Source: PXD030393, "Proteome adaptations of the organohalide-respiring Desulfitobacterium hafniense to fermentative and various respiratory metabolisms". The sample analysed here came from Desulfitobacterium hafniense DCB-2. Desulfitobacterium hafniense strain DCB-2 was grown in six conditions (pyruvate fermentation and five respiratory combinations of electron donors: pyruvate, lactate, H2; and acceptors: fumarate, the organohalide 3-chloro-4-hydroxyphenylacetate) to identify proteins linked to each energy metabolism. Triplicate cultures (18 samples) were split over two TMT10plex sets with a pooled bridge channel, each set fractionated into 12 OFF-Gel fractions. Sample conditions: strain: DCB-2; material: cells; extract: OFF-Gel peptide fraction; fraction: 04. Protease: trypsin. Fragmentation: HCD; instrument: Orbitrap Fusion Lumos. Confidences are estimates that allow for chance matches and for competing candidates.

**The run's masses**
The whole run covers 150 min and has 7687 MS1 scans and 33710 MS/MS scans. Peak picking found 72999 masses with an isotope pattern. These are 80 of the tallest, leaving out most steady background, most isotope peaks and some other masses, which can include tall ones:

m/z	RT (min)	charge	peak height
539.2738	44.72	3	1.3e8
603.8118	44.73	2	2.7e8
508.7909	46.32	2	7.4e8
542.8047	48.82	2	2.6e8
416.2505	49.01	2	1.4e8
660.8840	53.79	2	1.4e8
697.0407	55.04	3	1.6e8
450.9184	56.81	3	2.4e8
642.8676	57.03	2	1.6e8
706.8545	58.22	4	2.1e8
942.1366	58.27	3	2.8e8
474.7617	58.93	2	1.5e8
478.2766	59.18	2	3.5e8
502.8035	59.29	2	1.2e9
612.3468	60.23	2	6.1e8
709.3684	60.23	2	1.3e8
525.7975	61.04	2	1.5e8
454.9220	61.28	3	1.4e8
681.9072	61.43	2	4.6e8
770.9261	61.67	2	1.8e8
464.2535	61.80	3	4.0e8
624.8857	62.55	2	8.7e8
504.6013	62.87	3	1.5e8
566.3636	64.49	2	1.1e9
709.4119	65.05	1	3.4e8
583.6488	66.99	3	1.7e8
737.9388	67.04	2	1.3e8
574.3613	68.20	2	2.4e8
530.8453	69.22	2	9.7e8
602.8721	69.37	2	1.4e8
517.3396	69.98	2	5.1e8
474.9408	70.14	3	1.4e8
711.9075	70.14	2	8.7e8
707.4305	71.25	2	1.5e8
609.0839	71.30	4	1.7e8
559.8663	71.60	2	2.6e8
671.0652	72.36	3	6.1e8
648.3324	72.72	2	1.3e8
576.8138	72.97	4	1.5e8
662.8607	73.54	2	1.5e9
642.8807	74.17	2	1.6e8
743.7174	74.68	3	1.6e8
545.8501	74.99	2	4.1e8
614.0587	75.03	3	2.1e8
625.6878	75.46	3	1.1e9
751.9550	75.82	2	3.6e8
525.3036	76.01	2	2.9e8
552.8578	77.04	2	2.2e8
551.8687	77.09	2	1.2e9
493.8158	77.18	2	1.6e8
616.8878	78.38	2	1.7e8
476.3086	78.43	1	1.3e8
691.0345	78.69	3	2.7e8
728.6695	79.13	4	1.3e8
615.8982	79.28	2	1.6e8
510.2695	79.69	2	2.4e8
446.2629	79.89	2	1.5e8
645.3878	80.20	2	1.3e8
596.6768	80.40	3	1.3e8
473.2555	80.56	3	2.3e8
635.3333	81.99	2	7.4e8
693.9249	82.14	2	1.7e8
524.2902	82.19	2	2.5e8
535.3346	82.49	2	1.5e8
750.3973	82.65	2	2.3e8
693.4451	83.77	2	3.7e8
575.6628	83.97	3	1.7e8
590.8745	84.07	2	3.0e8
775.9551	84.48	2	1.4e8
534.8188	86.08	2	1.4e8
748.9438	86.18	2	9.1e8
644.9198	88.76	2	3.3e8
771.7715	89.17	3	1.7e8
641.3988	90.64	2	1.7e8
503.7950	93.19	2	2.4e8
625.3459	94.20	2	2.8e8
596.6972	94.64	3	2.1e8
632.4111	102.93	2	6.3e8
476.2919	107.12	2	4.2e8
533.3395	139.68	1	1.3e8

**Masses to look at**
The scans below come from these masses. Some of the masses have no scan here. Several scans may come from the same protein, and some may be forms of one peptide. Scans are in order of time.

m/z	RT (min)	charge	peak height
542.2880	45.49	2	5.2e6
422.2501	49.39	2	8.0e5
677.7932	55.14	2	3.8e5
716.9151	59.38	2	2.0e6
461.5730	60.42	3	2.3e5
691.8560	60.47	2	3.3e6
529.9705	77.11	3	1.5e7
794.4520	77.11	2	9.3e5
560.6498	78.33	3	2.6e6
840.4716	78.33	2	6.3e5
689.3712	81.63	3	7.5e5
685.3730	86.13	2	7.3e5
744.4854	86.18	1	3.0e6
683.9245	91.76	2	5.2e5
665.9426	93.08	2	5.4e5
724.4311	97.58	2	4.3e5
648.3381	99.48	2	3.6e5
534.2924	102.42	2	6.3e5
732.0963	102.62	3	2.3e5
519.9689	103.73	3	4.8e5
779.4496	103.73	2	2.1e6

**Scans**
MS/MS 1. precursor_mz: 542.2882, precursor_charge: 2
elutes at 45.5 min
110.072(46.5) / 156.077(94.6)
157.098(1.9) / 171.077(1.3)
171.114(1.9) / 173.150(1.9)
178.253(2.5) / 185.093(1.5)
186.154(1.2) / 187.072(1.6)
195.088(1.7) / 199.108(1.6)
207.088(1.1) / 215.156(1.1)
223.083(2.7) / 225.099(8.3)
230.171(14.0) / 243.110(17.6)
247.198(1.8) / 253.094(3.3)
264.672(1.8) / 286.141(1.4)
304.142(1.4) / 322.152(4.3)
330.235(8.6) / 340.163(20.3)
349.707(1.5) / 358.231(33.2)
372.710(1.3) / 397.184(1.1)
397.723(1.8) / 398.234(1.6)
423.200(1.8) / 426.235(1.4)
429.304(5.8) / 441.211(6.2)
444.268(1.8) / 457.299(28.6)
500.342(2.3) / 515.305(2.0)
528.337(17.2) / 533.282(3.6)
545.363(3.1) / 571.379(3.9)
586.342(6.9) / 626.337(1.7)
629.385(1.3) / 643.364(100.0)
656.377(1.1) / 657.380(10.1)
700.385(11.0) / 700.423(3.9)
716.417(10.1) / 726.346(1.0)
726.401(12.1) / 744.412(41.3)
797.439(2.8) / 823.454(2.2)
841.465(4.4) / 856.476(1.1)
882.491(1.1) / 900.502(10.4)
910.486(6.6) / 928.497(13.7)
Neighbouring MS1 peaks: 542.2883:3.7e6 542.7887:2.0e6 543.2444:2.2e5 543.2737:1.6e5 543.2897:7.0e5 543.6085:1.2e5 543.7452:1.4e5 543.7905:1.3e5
Fragment annotation:
- y(1)+ +H, 156.077
- y(2)+ +S, 243.110
- y(3)+ +P, 340.163
- y(4)+ +T, 441.211
- y(7)+ +VAD, 726.346
- b(1)+ +[TMT6plex]-Q, 358.231
- b(2)+ +V, 457.299
- b(3)+ +A, 528.337
- b(4)+ +D, 643.364
- b(5)+ +T, 744.412
- b(6)+ +P, 841.465
- b(7)+ +S, 928.497
- y(2)-H2O+, 225.099
- y(3)-H2O+, 322.152
- y(4)-H2O+, 423.200
- b(4)-NH3+, 626.337
- b(5)-H2O+, 726.401
- b(6)-H2O+, 823.454
- b(7)-H2O+, 910.486
- a(1)+, 330.235
- a(2)+, 429.304
- a(3)+, 500.342
- a(5)+, 716.417
- a(7)+, 900.502
- precursor-H2O++, 533.282
- int. PS-CO, 157.098
- int. VA, 171.114
- int. PS, 185.093
- int. AD, 187.072
- int. TP, 199.108
- int. VAD, 286.141
- imm. H, 110.072
- whole tag, 230.171
Peptide matches: {"[TMT6plex]-QVADTPSH": "99%"}
Protein: Putative ComF operon protein (Dhaf_3069, B8G031)

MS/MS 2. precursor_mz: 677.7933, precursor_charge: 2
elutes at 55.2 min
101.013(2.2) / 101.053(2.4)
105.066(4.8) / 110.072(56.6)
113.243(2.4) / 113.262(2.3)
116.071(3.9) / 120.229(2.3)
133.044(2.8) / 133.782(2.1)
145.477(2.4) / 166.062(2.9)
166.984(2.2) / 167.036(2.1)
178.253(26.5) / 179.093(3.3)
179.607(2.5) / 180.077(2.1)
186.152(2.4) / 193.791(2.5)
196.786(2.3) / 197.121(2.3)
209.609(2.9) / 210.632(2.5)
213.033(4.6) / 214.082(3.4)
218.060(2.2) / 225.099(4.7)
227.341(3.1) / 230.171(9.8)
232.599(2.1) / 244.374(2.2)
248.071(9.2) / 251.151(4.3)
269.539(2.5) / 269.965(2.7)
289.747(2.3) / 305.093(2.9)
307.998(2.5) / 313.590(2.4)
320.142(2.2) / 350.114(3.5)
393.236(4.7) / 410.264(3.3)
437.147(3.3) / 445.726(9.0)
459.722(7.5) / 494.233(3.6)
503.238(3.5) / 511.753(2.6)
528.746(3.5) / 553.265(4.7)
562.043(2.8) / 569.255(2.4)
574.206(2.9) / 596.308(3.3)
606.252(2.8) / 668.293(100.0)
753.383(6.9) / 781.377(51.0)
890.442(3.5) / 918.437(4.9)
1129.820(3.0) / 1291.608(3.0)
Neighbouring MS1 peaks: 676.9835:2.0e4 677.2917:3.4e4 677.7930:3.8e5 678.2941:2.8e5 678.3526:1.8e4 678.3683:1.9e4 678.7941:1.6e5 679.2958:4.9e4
Fragment annotation:
- y(3)+ +C[Carbamidomethyl]GN, 350.114
- y(4)+ +S, 437.147
- y(5)+ +H, 574.206
- b(1)+ +[TMT6plex]-Y, 393.236
- b(2)+ +C[Carbamidomethyl], 553.265
- b(3)+ +D, 668.293
- b(4)+ +L, 781.377
- b(5)+ +H, 918.437
- b(5)++, 459.722
- b(6)++ +S, 503.238
- b(6)-H2O++, 494.233
- a(4)+, 753.383
- a(5)+, 890.442
- int. C[Carbamidomethyl]G, 218.060
- int. HS, 225.099
- int. SC[Carbamidomethyl], 248.071
- int. LH, 251.151
- int. SC[Carbamidomethyl]G, 305.093
- imm. H, 110.072
- imm. C(cam), 133.044
- whole tag, 230.171
Peptide matches: {"[TMT6plex]-YC[Carbamidomethyl]DLHSC[Carbamidomethyl]GN": "98%"}
Protein: Uroporphyrinogen decarboxylase (URO-D) domain-containing protein (Dhaf_1897, B8FQP8)

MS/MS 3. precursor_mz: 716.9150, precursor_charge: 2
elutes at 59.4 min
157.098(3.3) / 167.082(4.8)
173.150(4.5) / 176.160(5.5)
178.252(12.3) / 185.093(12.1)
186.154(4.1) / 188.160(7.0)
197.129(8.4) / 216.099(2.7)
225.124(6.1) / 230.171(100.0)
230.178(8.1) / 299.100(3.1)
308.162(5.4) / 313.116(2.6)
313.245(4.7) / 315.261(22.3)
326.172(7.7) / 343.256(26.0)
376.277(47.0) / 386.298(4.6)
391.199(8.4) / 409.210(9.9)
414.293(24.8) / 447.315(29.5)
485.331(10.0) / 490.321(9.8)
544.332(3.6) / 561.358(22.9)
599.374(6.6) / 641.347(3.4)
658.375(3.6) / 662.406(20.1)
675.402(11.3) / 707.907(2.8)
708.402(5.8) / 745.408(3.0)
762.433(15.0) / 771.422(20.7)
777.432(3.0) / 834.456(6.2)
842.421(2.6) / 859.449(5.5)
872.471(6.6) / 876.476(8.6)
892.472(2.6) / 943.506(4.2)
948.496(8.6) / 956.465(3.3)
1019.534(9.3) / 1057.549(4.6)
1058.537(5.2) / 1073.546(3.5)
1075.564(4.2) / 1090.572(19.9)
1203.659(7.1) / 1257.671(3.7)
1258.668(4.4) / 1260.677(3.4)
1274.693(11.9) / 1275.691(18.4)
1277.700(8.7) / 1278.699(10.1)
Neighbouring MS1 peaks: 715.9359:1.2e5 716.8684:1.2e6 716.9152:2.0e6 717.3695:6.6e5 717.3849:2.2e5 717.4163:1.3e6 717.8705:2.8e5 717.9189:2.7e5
Fragment annotation:
- y(1)+ +K[TMT6plex], 376.277
- y(2)+ +N, 490.321
- y(3)+ +A, 561.358
- y(4)+ +T, 662.406
- y(5)+ +D, 777.432
- y(6)+ +G, 834.456
- y(7)+ +N, 948.496
- y(8)+ +A, 1019.534
- y(9)+ +A, 1090.572
- b(1)+ +[TMT6plex]-I, 343.256
- b(2)+ +A, 414.293
- b(3)+ +A, 485.331
- b(4)+ +N, 599.374
- b(6)+ +GD, 771.422
- b(7)+ +T, 872.471
- b(8)+ +A, 943.506
- b(9)+ +N, 1057.549
- y(3)-NH3+, 544.332
- y(9)-NH3+, 1073.546
- a(1)+, 315.261
- a(2)+, 386.298
- precursor-H2O++, 707.907
- precursor-NH3++, 708.402
- whole tag, 230.171
Peptide matches: {"[TMT6plex]-IAANGDTANK[TMT6plex]": "99%"}
Protein: Methylthioribose-1-phosphate isomerase (mtnA, B8FRM1)

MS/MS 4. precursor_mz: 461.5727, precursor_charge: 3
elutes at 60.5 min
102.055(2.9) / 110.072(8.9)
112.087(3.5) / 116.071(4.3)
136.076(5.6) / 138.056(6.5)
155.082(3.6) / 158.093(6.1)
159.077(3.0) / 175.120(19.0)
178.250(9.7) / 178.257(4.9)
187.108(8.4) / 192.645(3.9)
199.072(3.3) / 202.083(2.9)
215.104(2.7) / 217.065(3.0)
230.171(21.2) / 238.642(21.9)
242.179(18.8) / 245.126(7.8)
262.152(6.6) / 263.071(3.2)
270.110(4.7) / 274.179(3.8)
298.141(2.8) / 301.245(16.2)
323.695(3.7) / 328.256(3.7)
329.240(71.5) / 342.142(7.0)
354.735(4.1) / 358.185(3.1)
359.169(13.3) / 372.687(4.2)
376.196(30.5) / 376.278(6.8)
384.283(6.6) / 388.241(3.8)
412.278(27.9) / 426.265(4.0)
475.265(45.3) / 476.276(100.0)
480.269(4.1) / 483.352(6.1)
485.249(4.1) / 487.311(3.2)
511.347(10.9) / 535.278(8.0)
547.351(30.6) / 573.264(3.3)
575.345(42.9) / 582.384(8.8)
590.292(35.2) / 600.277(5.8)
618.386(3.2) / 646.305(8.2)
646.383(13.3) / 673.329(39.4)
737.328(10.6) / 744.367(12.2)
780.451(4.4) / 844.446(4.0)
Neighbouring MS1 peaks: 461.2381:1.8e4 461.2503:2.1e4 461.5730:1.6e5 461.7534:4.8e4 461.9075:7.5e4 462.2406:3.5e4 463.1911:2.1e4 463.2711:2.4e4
Fragment annotation:
- y(1)+ +R, 175.120
- y(2)+ +S, 262.152
- y(3)+ +N, 376.196
- y(4)+ +V, 475.265
- y(5)+ +D, 590.292
- y(6)+ +M[Oxidation], 737.328
- b(1)+ +[TMT6plex]-V, 329.240
- b(2)+ +M[Oxidation], 476.276
- b(3)+ +V, 575.345
- b(4)+ +A, 646.383
- y(1)-NH3+, 158.093
- y(2)-NH3+, 245.126
- y(3)-H2O+, 358.185
- y(3)-NH3+, 359.169
- y(5)-NH3+, 573.264
- y(6)-CH4SO+, 673.329
- y(7)-CH4SO+, 744.367
- b(2)-CH4SO+, 412.278
- b(3)-CH4SO+, 511.347
- b(4)-CH4SO+, 582.384
- b(6)-CH4SO+, 844.446
- a(1)+, 301.245
- a(3)+, 547.351
- a(4)+, 618.386
- int. DV-CO, 187.108
- int. NS, 202.083
- int. DV, 215.104
- int. M[Oxidation]D, 263.071
- imm. R-NH3, 112.087
- whole tag, 230.171
Peptide matches: {"[TMT6plex]-VM[Oxidation]VAM[Oxidation]DVNSR": "99%"}
Protein: Orotidine 5'-phosphate decarboxylase (pyrF, B8FT07)

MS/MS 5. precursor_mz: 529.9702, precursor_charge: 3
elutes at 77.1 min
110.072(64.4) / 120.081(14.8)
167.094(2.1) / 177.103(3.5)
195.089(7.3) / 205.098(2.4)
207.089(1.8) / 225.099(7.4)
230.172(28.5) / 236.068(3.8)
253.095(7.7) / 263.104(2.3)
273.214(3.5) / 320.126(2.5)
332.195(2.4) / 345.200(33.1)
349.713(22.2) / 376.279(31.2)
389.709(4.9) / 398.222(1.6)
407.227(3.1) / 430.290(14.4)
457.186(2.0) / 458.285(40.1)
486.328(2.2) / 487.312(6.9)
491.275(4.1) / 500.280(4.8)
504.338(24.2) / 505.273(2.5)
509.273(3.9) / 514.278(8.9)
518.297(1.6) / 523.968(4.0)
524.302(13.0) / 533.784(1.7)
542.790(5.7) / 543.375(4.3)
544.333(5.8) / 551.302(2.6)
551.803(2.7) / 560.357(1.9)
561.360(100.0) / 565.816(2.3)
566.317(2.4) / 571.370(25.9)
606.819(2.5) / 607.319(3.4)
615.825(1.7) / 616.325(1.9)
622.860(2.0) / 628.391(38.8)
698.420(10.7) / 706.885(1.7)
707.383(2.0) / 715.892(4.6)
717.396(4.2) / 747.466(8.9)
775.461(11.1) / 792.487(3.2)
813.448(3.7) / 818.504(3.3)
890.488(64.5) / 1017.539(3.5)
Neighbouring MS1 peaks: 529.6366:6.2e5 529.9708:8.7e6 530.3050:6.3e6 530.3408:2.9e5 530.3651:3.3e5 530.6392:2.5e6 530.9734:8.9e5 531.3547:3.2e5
Fragment annotation:
- y(1)+ +K[TMT6plex], 376.279
- y(2)+ +Q, 504.338
- y(3)+ +G, 561.360
- y(4)+ +H, 698.420
- y(4)++, 349.713
- y(5)+ +D, 813.448
- y(5)++, 407.227
- y(7)+ +GF, 1017.539
- y(7)++, 509.273
- y(8)++ +I, 565.816
- b(1)+ +[TMT6plex]-D, 345.200
- b(2)+ +I, 458.285
- b(3)+ +I, 571.370
- b(4)+ +G, 628.391
- b(5)+ +F, 775.461
- b(6)+ +D, 890.488
- b(7)++ +H, 514.278
- b(8)++ +G, 542.790
- b(9)++ +Q, 606.819
- y(2)-H2O+, 486.328
- y(2)-NH3+, 487.312
- y(3)-NH3+, 544.333
- y(5)-H2O++, 398.222
- b(7)-H2O++, 505.273
- b(8)-H2O++, 533.784
- a(2)+, 430.290
- a(3)+, 543.375
- a(5)+, 747.466
- precursor-H2O+++, 523.968
- int. HG-CO, 167.094
- int. GF-CO, 177.103
- int. HG, 195.089
- int. GF, 205.098
- int. DH-CO, 225.099
- int. DH, 253.095
- int. FD, 263.104
- int. GFD, 320.126
- int. GFDH, 457.186
- imm. H, 110.072
- imm. F, 120.081
- whole tag, 230.172
- y(8)++ iso1, 566.317
- b(9)++ iso1, 607.319
Peptide matches: {"[TMT6plex]-DIIGFDHGQK[TMT6plex]": "99%"}
Protein: Histidinol-phosphatase (Dhaf_4086, B8FT79)

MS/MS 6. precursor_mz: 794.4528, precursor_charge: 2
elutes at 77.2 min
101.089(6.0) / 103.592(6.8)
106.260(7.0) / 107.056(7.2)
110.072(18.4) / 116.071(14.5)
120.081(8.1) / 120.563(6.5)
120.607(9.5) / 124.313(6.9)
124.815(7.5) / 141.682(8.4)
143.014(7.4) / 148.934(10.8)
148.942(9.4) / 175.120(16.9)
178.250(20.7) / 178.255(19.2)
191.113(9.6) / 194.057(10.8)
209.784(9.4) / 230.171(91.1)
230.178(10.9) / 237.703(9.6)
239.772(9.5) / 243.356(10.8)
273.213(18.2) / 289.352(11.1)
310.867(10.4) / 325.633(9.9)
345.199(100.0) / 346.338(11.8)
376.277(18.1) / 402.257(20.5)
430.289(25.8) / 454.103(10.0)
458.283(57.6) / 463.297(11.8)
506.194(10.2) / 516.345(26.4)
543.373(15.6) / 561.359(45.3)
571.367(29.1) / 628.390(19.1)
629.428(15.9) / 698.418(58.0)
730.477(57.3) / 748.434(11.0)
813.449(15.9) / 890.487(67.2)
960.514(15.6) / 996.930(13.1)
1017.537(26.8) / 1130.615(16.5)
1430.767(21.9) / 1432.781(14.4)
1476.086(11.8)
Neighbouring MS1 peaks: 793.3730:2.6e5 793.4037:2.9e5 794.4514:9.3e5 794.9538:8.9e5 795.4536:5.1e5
The same neutral mass as scan 5, at another charge and at about the same time. Shared peaks include that scan's b(3)+, b(4)+, b(6)+, y(1)+, y(3)+, y(4)+, y(5)+ and y(7)+.
Fragment annotation:
- y(1)+ +K[TMT6plex], 376.277
- y(3)+ +GQ, 561.359
- y(4)+ +H, 698.418
- y(5)+ +D, 813.449
- y(6)+ +F, 960.514
- y(7)+ +G, 1017.537
- y(8)+ +I, 1130.615
- b(1)+ +[TMT6plex]-D, 345.199
- b(2)+ +I, 458.283
- b(3)+ +I, 571.367
- b(4)+ +G, 628.390
- b(6)+ +FD, 890.487
- a(2)+, 430.289
- a(3)+, 543.373
- imm. H, 110.072
- imm. F, 120.081
- whole tag, 230.171
Peptide matches: {"[TMT6plex]-DIIGFDHGQK[TMT6plex]": "99%"}
Protein: Histidinol-phosphatase (Dhaf_4086, B8FT79)

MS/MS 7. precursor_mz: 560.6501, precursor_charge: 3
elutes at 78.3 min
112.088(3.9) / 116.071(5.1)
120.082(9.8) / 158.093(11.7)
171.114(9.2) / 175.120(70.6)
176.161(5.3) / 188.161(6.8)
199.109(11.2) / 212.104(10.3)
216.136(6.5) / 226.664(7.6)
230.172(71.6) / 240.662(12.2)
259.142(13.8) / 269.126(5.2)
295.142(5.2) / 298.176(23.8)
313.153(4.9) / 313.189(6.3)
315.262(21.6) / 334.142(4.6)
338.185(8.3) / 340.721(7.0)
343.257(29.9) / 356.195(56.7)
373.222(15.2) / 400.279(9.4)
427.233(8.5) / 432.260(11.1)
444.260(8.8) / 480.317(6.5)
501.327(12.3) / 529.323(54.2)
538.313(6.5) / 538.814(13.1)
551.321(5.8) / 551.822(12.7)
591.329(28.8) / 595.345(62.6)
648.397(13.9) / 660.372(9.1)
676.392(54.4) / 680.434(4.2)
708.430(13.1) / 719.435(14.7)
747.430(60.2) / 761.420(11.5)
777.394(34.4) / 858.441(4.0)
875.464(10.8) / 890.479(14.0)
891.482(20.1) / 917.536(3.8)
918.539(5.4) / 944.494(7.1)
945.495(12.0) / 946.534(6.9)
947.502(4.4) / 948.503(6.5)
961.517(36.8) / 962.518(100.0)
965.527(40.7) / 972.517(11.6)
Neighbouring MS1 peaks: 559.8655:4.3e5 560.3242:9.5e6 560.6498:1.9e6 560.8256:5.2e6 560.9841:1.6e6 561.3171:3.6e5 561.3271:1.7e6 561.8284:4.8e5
Fragment annotation:
- y(1)+ +R, 175.120
- y(4)+ +SAV, 432.260
- y(6)+ +VE, 660.372
- y(7)+ +T, 761.420
- y(8)+ +N, 875.464
- y(9)+ +P, 972.517
- b(1)+ +[TMT6plex]-L, 343.257
- b(2)+ +H, 480.317
- b(2)++, 240.662
- b(3)+ +D, 595.345
- b(3)++, 298.176
- b(4)+ +I, 708.430
- y(1)-NH3+, 158.093
- y(8)-NH3+, 858.441
- b(8)-H2O++, 551.321
- a(1)+, 315.262
- a(4)+, 680.434
- int. PNT-H2O, 295.142
- int. PNT, 313.153
- imm. R-NH3, 112.088
- whole tag, 230.172
Peptide matches: {"[TMT6plex]-LHDIPNTVESAVR": "99%"}
Protein: Orotidine 5'-phosphate decarboxylase (pyrF, B8FT07)

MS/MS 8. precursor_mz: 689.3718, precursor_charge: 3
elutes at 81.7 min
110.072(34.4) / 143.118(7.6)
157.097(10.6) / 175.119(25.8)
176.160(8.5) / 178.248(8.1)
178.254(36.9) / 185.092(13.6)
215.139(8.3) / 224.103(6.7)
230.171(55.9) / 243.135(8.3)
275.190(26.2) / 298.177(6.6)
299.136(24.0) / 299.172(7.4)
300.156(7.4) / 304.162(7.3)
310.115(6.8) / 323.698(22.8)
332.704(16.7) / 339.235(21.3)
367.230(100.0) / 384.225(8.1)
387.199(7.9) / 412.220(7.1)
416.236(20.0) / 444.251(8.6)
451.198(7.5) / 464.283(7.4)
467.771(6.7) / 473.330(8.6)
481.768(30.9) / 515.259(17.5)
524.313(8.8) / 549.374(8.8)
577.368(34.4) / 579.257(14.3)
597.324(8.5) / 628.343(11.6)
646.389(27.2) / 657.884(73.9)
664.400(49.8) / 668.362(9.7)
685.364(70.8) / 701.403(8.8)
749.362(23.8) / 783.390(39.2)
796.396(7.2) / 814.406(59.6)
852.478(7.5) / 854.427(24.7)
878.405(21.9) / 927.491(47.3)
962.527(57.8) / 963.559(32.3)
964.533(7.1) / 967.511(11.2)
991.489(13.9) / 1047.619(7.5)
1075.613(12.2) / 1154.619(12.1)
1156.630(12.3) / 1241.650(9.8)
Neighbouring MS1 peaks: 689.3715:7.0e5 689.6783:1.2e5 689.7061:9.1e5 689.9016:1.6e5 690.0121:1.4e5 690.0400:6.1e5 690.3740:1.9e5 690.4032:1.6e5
Fragment annotation:
- y(1)+ +R, 175.119
- y(2)+ +E, 304.162
- y(3)+ +M[Oxidation], 451.198
- y(4)+ +Q, 579.257
- y(6)+ +GI, 749.362
- y(7)+ +E, 878.405
- y(8)+ +L, 991.489
- b(1)+ +[TMT6plex]-H, 367.230
- b(2)+ +P, 464.283
- b(3)+ +L, 577.368
- b(4)+ +S, 664.400
- b(4)++, 332.704
- b(8)+, 962.527
- b(8)++, 481.768
- b(9)+ +I, 1075.613
- y(3)-CH4SO+, 387.199
- y(4)-CH4SO+, 515.259
- y(5)-CH4SO+, 628.343
- y(6)-CH4SO+, 685.364
- y(7)-CH4SO+, 814.406
- y(8)-CH4SO+, 927.491
- y(11)-CH4SO+, 1154.619
- y(12)-CH4SO+, 1241.650
- b(4)-H2O+, 646.389
- b(4)-H2O++, 323.698
- b(7)-H2O++, 444.251
- a(1)+, 339.235
- a(3)+, 549.374
- a(9)+, 1047.619
- int. SP-CO, 157.097
- int. SP, 185.092
- int. LE-CO, 215.139
- int. LE, 243.135
- int. PLS, 298.177
- int. PSGG, 299.136
- int. GIQ, 299.172
- int. LEG, 300.156
- int. PSGGI, 412.220
- imm. H, 110.072
- whole tag, 230.171
Peptide matches: {"[TMT6plex]-HPLSPSGGILEGIQM[Oxidation]ER": "99%"}
Protein: Nucleotide-binding protein Dhaf_4722 (Dhaf_4722, B8FYW5)

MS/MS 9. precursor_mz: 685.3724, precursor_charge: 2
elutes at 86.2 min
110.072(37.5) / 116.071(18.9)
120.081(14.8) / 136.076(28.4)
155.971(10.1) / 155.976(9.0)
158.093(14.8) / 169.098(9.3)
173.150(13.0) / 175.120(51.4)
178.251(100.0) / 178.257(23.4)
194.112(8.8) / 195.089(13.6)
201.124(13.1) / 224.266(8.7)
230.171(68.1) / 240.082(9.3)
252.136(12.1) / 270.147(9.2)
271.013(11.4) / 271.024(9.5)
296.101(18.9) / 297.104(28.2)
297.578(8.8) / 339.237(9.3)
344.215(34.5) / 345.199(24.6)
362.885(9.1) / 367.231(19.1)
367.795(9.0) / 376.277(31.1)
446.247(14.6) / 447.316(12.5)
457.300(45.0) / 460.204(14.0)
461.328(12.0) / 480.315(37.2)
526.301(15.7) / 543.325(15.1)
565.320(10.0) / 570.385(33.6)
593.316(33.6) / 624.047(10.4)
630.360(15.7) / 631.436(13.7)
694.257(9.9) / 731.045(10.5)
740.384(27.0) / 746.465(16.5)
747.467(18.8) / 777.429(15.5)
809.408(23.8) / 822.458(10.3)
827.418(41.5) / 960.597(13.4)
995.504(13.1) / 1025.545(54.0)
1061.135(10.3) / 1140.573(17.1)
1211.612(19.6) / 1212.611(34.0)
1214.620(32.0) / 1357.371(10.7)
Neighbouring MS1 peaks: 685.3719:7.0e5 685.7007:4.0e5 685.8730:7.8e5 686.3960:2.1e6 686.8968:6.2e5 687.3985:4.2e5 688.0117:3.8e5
Fragment annotation:
- y(1)+ +R, 175.120
- y(5)+, 543.325
- y(6)+ +S, 630.360
- y(7)+ +F, 777.429
- y(9)+ +TF, 1025.545
- b(1)+ +[TMT6plex]-D, 345.199
- b(2)+ +T, 446.247
- b(3)+ +F, 593.316
- b(4)+ +F, 740.384
- b(5)+ +S, 827.418
- b(7)+ +PA, 995.504
- y(1)-NH3+, 158.093
- y(5)-NH3+, 526.301
- b(5)-H2O+, 809.408
- a(3)+, 565.320
- int. PAT-H2O, 252.136
- int. PAT, 270.147
- imm. F, 120.081
- whole tag, 230.171
Peptide matches: {"[TMT6plex]-DTFFSPATVR": "99%"}
Protein: Uroporphyrinogen decarboxylase (URO-D) domain-containing protein (Dhaf_1897, B8FQP8)

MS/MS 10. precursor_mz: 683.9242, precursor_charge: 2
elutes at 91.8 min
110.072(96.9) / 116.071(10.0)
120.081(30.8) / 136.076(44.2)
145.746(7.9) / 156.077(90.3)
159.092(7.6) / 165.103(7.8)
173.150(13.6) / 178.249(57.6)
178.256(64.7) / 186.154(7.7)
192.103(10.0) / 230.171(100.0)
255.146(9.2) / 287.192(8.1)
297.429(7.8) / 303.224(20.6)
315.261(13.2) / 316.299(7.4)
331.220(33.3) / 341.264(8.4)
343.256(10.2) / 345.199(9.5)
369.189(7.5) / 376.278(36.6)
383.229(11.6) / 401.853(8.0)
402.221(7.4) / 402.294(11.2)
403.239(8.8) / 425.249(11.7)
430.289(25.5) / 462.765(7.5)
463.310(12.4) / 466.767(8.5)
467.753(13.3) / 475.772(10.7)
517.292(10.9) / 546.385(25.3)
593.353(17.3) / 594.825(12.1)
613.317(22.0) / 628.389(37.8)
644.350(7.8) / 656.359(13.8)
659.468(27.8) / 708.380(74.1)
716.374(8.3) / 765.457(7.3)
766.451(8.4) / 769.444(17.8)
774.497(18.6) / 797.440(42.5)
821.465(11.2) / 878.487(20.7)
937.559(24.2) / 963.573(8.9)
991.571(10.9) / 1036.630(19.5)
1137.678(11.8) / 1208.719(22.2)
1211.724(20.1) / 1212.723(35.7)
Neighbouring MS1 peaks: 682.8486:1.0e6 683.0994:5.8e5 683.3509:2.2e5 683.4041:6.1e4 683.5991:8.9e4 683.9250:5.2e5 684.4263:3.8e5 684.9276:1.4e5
Fragment annotation:
- y(1)+ +K[TMT6plex], 376.278
- y(3)+ +GL, 546.385
- y(4)+ +L, 659.468
- y(5)+ +D, 774.497
- y(6)+ +Y, 937.559
- y(7)+ +V, 1036.630
- b(1)+ +[TMT6plex]-T, 331.220
- b(2)+ +V, 430.289
- b(3)+ +Y, 593.353
- b(4)+ +D, 708.380
- b(5)+ +L, 821.465
- b(6)+ +G, 878.487
- b(7)+ +L, 991.571
- a(1)+, 303.224
- a(2)+, 402.294
- a(7)+, 963.573
- imm. Y, 136.076
- whole tag, 230.171
Peptide matches: {"[TMT6plex]-TVYDLGLK[TMT6plex]": "99%"}
Protein: Extracellular solute-binding protein family 1 (Dhaf_2627, B8FVE4)

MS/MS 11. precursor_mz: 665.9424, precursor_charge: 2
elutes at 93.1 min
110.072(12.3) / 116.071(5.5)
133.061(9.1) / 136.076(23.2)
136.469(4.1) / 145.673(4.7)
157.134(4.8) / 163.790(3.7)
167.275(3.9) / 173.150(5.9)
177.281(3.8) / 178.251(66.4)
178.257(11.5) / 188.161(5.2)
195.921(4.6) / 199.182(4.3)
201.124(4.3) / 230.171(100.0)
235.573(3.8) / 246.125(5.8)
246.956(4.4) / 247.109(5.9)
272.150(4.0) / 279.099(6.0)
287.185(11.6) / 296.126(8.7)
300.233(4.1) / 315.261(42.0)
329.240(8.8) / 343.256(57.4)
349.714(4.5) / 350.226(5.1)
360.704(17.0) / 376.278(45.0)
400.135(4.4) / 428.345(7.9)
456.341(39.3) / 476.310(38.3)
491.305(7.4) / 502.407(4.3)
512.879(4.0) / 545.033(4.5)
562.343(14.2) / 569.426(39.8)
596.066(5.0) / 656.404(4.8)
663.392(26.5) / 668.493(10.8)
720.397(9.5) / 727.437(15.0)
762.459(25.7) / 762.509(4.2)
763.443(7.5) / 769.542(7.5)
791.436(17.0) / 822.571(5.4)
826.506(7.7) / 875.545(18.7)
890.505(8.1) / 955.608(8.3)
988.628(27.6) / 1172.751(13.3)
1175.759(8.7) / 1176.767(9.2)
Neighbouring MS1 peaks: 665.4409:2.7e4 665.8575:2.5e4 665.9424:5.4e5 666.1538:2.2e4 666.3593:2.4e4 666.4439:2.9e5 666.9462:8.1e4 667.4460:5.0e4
Fragment annotation:
- y(1)+ +K[TMT6plex], 376.278
- y(2)+ +D, 491.305
- y(3)+ +A, 562.343
- y(4)+ +T, 663.392
- y(5)+ +V, 762.459
- y(6)+ +I, 875.545
- y(7)+ +I, 988.628
- b(1)+ +[TMT6plex]-I, 343.256
- b(2)+ +I, 456.341
- b(3)+ +I, 569.426
- b(4)+ +V, 668.493
- b(5)+ +T, 769.542
- b(7)+ +AD, 955.608
- b(6)-H2O+, 822.571
- a(1)+, 315.261
- a(2)+, 428.345
- int. VT, 201.124
- whole tag, 230.171
Peptide matches: {"[TMT6plex]-IIIVTADK[TMT6plex]": "99%"}
Protein: S-layer domain protein (Dhaf_0491, B8FU09)

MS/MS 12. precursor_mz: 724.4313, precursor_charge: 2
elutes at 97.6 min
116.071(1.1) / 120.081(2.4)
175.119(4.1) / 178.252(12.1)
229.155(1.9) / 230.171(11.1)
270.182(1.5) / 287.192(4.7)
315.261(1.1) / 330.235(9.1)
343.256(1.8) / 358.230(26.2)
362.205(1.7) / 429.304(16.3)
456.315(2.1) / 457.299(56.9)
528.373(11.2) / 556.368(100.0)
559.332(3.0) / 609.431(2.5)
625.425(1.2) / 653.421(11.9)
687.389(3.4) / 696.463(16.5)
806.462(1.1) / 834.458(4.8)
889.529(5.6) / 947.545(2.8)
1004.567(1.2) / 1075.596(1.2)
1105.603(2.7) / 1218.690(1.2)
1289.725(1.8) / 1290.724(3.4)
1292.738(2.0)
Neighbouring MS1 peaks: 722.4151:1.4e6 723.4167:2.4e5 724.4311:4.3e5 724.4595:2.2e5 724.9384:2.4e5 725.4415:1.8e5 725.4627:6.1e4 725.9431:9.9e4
Fragment annotation:
- y(1)+ +R, 175.119
- y(7)+, 889.529
- y(9)+ +TD, 1105.603
- b(1)+ +[TMT6plex]-I, 343.256
- b(3)+ +TD, 559.332
- b(4)+ +Q, 687.389
- b(5)+ +F, 834.458
- b(6)+ +I, 947.545
- b(7)+ +Q, 1075.596
- a(1)+, 315.261
- a(5)+, 806.462
- imm. F, 120.081
- whole tag, 230.171
Peptide matches: {"[TMT6plex]-ITDQFIQVVR": "90%"}
Protein: Segregation and condensation protein A (scpA, B8FPL1)

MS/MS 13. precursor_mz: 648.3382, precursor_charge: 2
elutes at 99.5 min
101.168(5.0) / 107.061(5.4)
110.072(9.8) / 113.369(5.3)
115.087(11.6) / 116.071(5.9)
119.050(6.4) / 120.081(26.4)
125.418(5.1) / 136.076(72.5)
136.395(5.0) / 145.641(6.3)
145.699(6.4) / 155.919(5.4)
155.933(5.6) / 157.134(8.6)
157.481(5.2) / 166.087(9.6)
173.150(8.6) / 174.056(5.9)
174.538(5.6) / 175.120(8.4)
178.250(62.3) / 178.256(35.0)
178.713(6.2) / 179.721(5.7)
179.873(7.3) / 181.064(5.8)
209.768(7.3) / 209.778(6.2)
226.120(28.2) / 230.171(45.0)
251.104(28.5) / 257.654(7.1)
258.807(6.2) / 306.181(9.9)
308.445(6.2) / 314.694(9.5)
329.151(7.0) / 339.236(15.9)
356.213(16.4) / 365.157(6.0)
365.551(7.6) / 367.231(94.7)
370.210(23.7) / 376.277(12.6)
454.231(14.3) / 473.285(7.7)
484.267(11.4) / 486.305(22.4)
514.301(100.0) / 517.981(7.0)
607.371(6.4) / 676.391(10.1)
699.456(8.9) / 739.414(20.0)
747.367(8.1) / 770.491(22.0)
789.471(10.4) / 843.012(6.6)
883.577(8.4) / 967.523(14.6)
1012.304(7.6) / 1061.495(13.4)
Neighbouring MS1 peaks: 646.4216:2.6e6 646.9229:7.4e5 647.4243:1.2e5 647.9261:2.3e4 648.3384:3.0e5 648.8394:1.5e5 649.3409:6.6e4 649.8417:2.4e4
Fragment annotation:
- y(1)+ +F, 166.087
- y(2)+ +Y, 329.151
- b(1)+ +[TMT6plex]-H, 367.231
- b(2)+ +F, 514.301
- b(4)+ +PQ, 739.414
- b(4)++, 370.210
- b(6)+ +ID, 967.523
- b(6)++, 484.267
- a(1)+, 339.236
- a(2)+, 486.305
- int. PQ, 226.120
- int. PQID, 454.231
- imm. H, 110.072
- imm. F, 120.081
- imm. Y, 136.076
- whole tag, 230.171
Peptide matches: {"[TMT6plex]-HFPQIDYF": "95%"}
Protein: Uroporphyrinogen decarboxylase (URO-D) domain-containing protein (Dhaf_1897, B8FQP8)

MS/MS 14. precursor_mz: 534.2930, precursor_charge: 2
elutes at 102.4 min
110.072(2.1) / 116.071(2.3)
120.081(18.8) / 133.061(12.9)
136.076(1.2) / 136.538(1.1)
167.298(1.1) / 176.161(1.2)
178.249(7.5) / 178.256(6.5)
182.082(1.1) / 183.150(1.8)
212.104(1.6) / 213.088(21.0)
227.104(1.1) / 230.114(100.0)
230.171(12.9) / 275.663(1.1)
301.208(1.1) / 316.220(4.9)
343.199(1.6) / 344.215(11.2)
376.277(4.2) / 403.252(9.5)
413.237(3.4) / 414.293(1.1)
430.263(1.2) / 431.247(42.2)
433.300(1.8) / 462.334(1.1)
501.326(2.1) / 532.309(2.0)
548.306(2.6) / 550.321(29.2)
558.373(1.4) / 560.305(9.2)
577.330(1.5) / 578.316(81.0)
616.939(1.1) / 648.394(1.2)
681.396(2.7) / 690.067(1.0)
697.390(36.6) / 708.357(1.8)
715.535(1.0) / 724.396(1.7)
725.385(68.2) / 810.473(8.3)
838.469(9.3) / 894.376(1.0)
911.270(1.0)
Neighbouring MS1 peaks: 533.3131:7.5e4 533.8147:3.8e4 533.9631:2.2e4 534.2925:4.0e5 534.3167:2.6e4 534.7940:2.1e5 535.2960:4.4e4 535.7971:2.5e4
Fragment annotation:
- y(1)+ +N, 133.061
- y(2)+ +P, 230.114
- y(3)+ +L, 343.199
- b(1)+ +[TMT6plex]-N, 344.215
- b(2)+ +S, 431.247
- b(3)+ +F, 578.316
- b(4)+ +F, 725.385
- b(5)+ +L, 838.469
- y(2)-H2O+, 212.104
- y(2)-NH3+, 213.088
- b(2)-H2O+, 413.237
- b(3)-H2O+, 560.305
- b(4)-NH3+, 708.357
- a(1)+, 316.220
- a(2)+, 403.252
- a(3)+, 550.321
- a(4)+, 697.390
- a(5)+, 810.473
- imm. F, 120.081
- whole tag, 230.171
Peptide matches: {"[TMT6plex]-NSFFLPN": "99%"}
Protein: S-layer domain protein (Dhaf_0491, B8FU09)

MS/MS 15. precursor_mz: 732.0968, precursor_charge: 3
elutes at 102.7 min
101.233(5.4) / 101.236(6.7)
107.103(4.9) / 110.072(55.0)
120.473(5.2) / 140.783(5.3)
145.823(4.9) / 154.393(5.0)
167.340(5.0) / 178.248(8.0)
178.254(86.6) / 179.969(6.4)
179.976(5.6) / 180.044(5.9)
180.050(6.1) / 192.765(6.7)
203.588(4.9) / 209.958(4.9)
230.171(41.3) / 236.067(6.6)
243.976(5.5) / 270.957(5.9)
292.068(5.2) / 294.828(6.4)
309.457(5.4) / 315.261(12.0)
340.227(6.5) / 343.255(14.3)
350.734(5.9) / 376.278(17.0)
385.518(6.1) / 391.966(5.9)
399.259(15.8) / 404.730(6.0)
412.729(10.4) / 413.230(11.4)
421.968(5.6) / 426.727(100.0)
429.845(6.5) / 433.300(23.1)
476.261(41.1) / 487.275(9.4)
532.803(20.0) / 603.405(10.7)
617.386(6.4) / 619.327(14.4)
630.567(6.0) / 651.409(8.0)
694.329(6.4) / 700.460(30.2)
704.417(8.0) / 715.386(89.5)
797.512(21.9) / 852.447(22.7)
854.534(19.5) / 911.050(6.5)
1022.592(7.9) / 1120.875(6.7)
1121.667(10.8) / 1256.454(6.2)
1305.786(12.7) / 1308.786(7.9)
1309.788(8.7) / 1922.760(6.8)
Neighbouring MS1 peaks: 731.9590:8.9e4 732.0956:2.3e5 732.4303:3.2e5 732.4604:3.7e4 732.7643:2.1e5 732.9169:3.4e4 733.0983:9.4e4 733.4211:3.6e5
Fragment annotation:
- y(1)+ +K[TMT6plex], 376.278
- y(2)+ +G, 433.300
- y(4)+ +GL, 603.405
- y(5)+ +P, 700.460
- y(5)++, 350.734
- y(6)+ +P, 797.512
- y(6)++, 399.259
- y(7)+ +G, 854.534
- b(3)+ +[TMT6plex]-GEA, 487.275
- b(5)+ +LD, 715.386
- b(6)+ +H, 852.447
- b(6)++, 426.727
- b(7)++ +V, 476.261
- b(8)++ +L, 532.803
- imm. H, 110.072
- whole tag, 230.171
Peptide matches: {"[TMT6plex]-GEALDHVLLYGPPGLGK[TMT6plex]": "99%"}
Protein: Holliday junction branch migration complex subunit RuvB (ruvB, B8FQV5)

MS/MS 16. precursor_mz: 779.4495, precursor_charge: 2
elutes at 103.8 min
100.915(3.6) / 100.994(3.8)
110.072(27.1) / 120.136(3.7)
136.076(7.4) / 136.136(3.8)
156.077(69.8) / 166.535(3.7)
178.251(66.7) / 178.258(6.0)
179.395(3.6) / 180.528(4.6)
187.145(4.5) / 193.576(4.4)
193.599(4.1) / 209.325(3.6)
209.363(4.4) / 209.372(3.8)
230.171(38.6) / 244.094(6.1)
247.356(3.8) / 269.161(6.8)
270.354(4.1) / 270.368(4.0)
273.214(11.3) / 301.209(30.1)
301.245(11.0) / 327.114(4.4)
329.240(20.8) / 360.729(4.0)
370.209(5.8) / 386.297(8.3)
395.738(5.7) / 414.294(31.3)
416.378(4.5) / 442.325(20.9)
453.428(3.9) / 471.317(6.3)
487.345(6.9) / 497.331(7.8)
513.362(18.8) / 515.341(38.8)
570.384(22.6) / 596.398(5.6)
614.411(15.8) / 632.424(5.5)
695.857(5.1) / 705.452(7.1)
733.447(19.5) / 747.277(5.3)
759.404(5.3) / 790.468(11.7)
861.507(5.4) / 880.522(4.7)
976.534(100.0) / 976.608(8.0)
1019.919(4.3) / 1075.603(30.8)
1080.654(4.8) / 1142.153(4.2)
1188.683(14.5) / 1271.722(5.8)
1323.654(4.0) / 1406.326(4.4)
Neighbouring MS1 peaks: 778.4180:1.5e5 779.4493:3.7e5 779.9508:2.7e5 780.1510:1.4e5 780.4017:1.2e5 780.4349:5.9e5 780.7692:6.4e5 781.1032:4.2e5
Fragment annotation:
- y(1)+ +H, 156.077
- y(2)+ +I, 269.161
- y(3)+ +T, 370.209
- b(1)+ +[TMT6plex]-V, 329.240
- b(2)+ +L, 442.325
- b(3)+ +A, 513.362
- b(4)+ +G, 570.384
- b(5)+ +Y, 733.447
- b(6)+ +G, 790.468
- b(7)+ +A, 861.507
- b(8)+ +D, 976.534
- b(9)+ +V, 1075.603
- b(10)+ +L, 1188.683
- b(11)-H2O+, 1271.722
- a(1)+, 301.245
- a(5)+, 705.452
- int. GAD, 244.094
- imm. H, 110.072
- imm. Y, 136.076
- whole tag, 230.171
Peptide matches: {"[TMT6plex]-VLAGYGADVLTIH": "99%"}
Protein: Orotidine 5'-phosphate decarboxylase (pyrF, B8FT07)

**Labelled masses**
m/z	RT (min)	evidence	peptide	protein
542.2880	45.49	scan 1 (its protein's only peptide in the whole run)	[TMT6plex]-QVADTPSH	Putative ComF operon protein (B8G031) (rests on one peptide)
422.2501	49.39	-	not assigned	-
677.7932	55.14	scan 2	[TMT6plex]-YC[Carbamidomethyl]DLHSC[Carbamidomethyl]GN	Uroporphyrinogen decarboxylase (URO-D) domain-containing protein (B8FQP8)
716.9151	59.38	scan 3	[TMT6plex]-IAANGDTANK[TMT6plex]	mtnA
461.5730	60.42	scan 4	[TMT6plex]-VM[Oxidation]VAM[Oxidation]DVNSR	pyrF
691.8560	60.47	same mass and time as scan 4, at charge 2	[TMT6plex]-VM[Oxidation]VAM[Oxidation]DVNSR	pyrF
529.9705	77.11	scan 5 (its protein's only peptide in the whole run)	[TMT6plex]-DIIGFDHGQK[TMT6plex]	Histidinol-phosphatase (B8FT79) (rests on one peptide)
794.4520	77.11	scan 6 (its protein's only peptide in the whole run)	[TMT6plex]-DIIGFDHGQK[TMT6plex]	Histidinol-phosphatase (B8FT79) (rests on one peptide)
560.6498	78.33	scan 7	[TMT6plex]-LHDIPNTVESAVR	pyrF
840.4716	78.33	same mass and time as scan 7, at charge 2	[TMT6plex]-LHDIPNTVESAVR	pyrF
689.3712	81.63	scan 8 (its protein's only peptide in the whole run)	[TMT6plex]-HPLSPSGGILEGIQM[Oxidation]ER	Dhaf_4722 (rests on one peptide)
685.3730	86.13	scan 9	[TMT6plex]-DTFFSPATVR	Uroporphyrinogen decarboxylase (URO-D) domain-containing protein (B8FQP8)
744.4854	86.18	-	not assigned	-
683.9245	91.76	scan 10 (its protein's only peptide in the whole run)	[TMT6plex]-TVYDLGLK[TMT6plex]	Extracellular solute-binding protein family 1 (B8FVE4) (rests on one peptide)
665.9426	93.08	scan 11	[TMT6plex]-IIIVTADK[TMT6plex]	S-layer domain protein (B8FU09)
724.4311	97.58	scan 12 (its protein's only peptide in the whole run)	[TMT6plex]-ITDQFIQVVR	scpA (rests on one peptide)
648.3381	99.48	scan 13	[TMT6plex]-HFPQIDYF	Uroporphyrinogen decarboxylase (URO-D) domain-containing protein (B8FQP8)
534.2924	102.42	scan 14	[TMT6plex]-NSFFLPN	S-layer domain protein (B8FU09)
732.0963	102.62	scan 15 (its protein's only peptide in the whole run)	[TMT6plex]-GEALDHVLLYGPPGLGK[TMT6plex]	ruvB (rests on one peptide)
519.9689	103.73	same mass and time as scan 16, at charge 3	[TMT6plex]-VLAGYGADVLTIH	pyrF
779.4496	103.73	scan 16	[TMT6plex]-VLAGYGADVLTIH	pyrF

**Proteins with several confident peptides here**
- Scans 2, 9 and 13: 3 peptides of Uroporphyrinogen decarboxylase (URO-D) domain-containing protein (Dhaf_1897, B8FQP8). These scans cover residues 209-216, 227-236 and 256-264 of its 368 residues.
- Scans 4, 7 and 16: 3 peptides of Orotidine 5'-phosphate decarboxylase (pyrF, B8FT07). These scans cover residues 14-23 and 71-96 of its 242 residues.
- Scans 11 and 14: 2 peptides of S-layer domain protein (Dhaf_0491, B8FU09). These scans cover residues 347-353 and 402-409 of its 857 residues.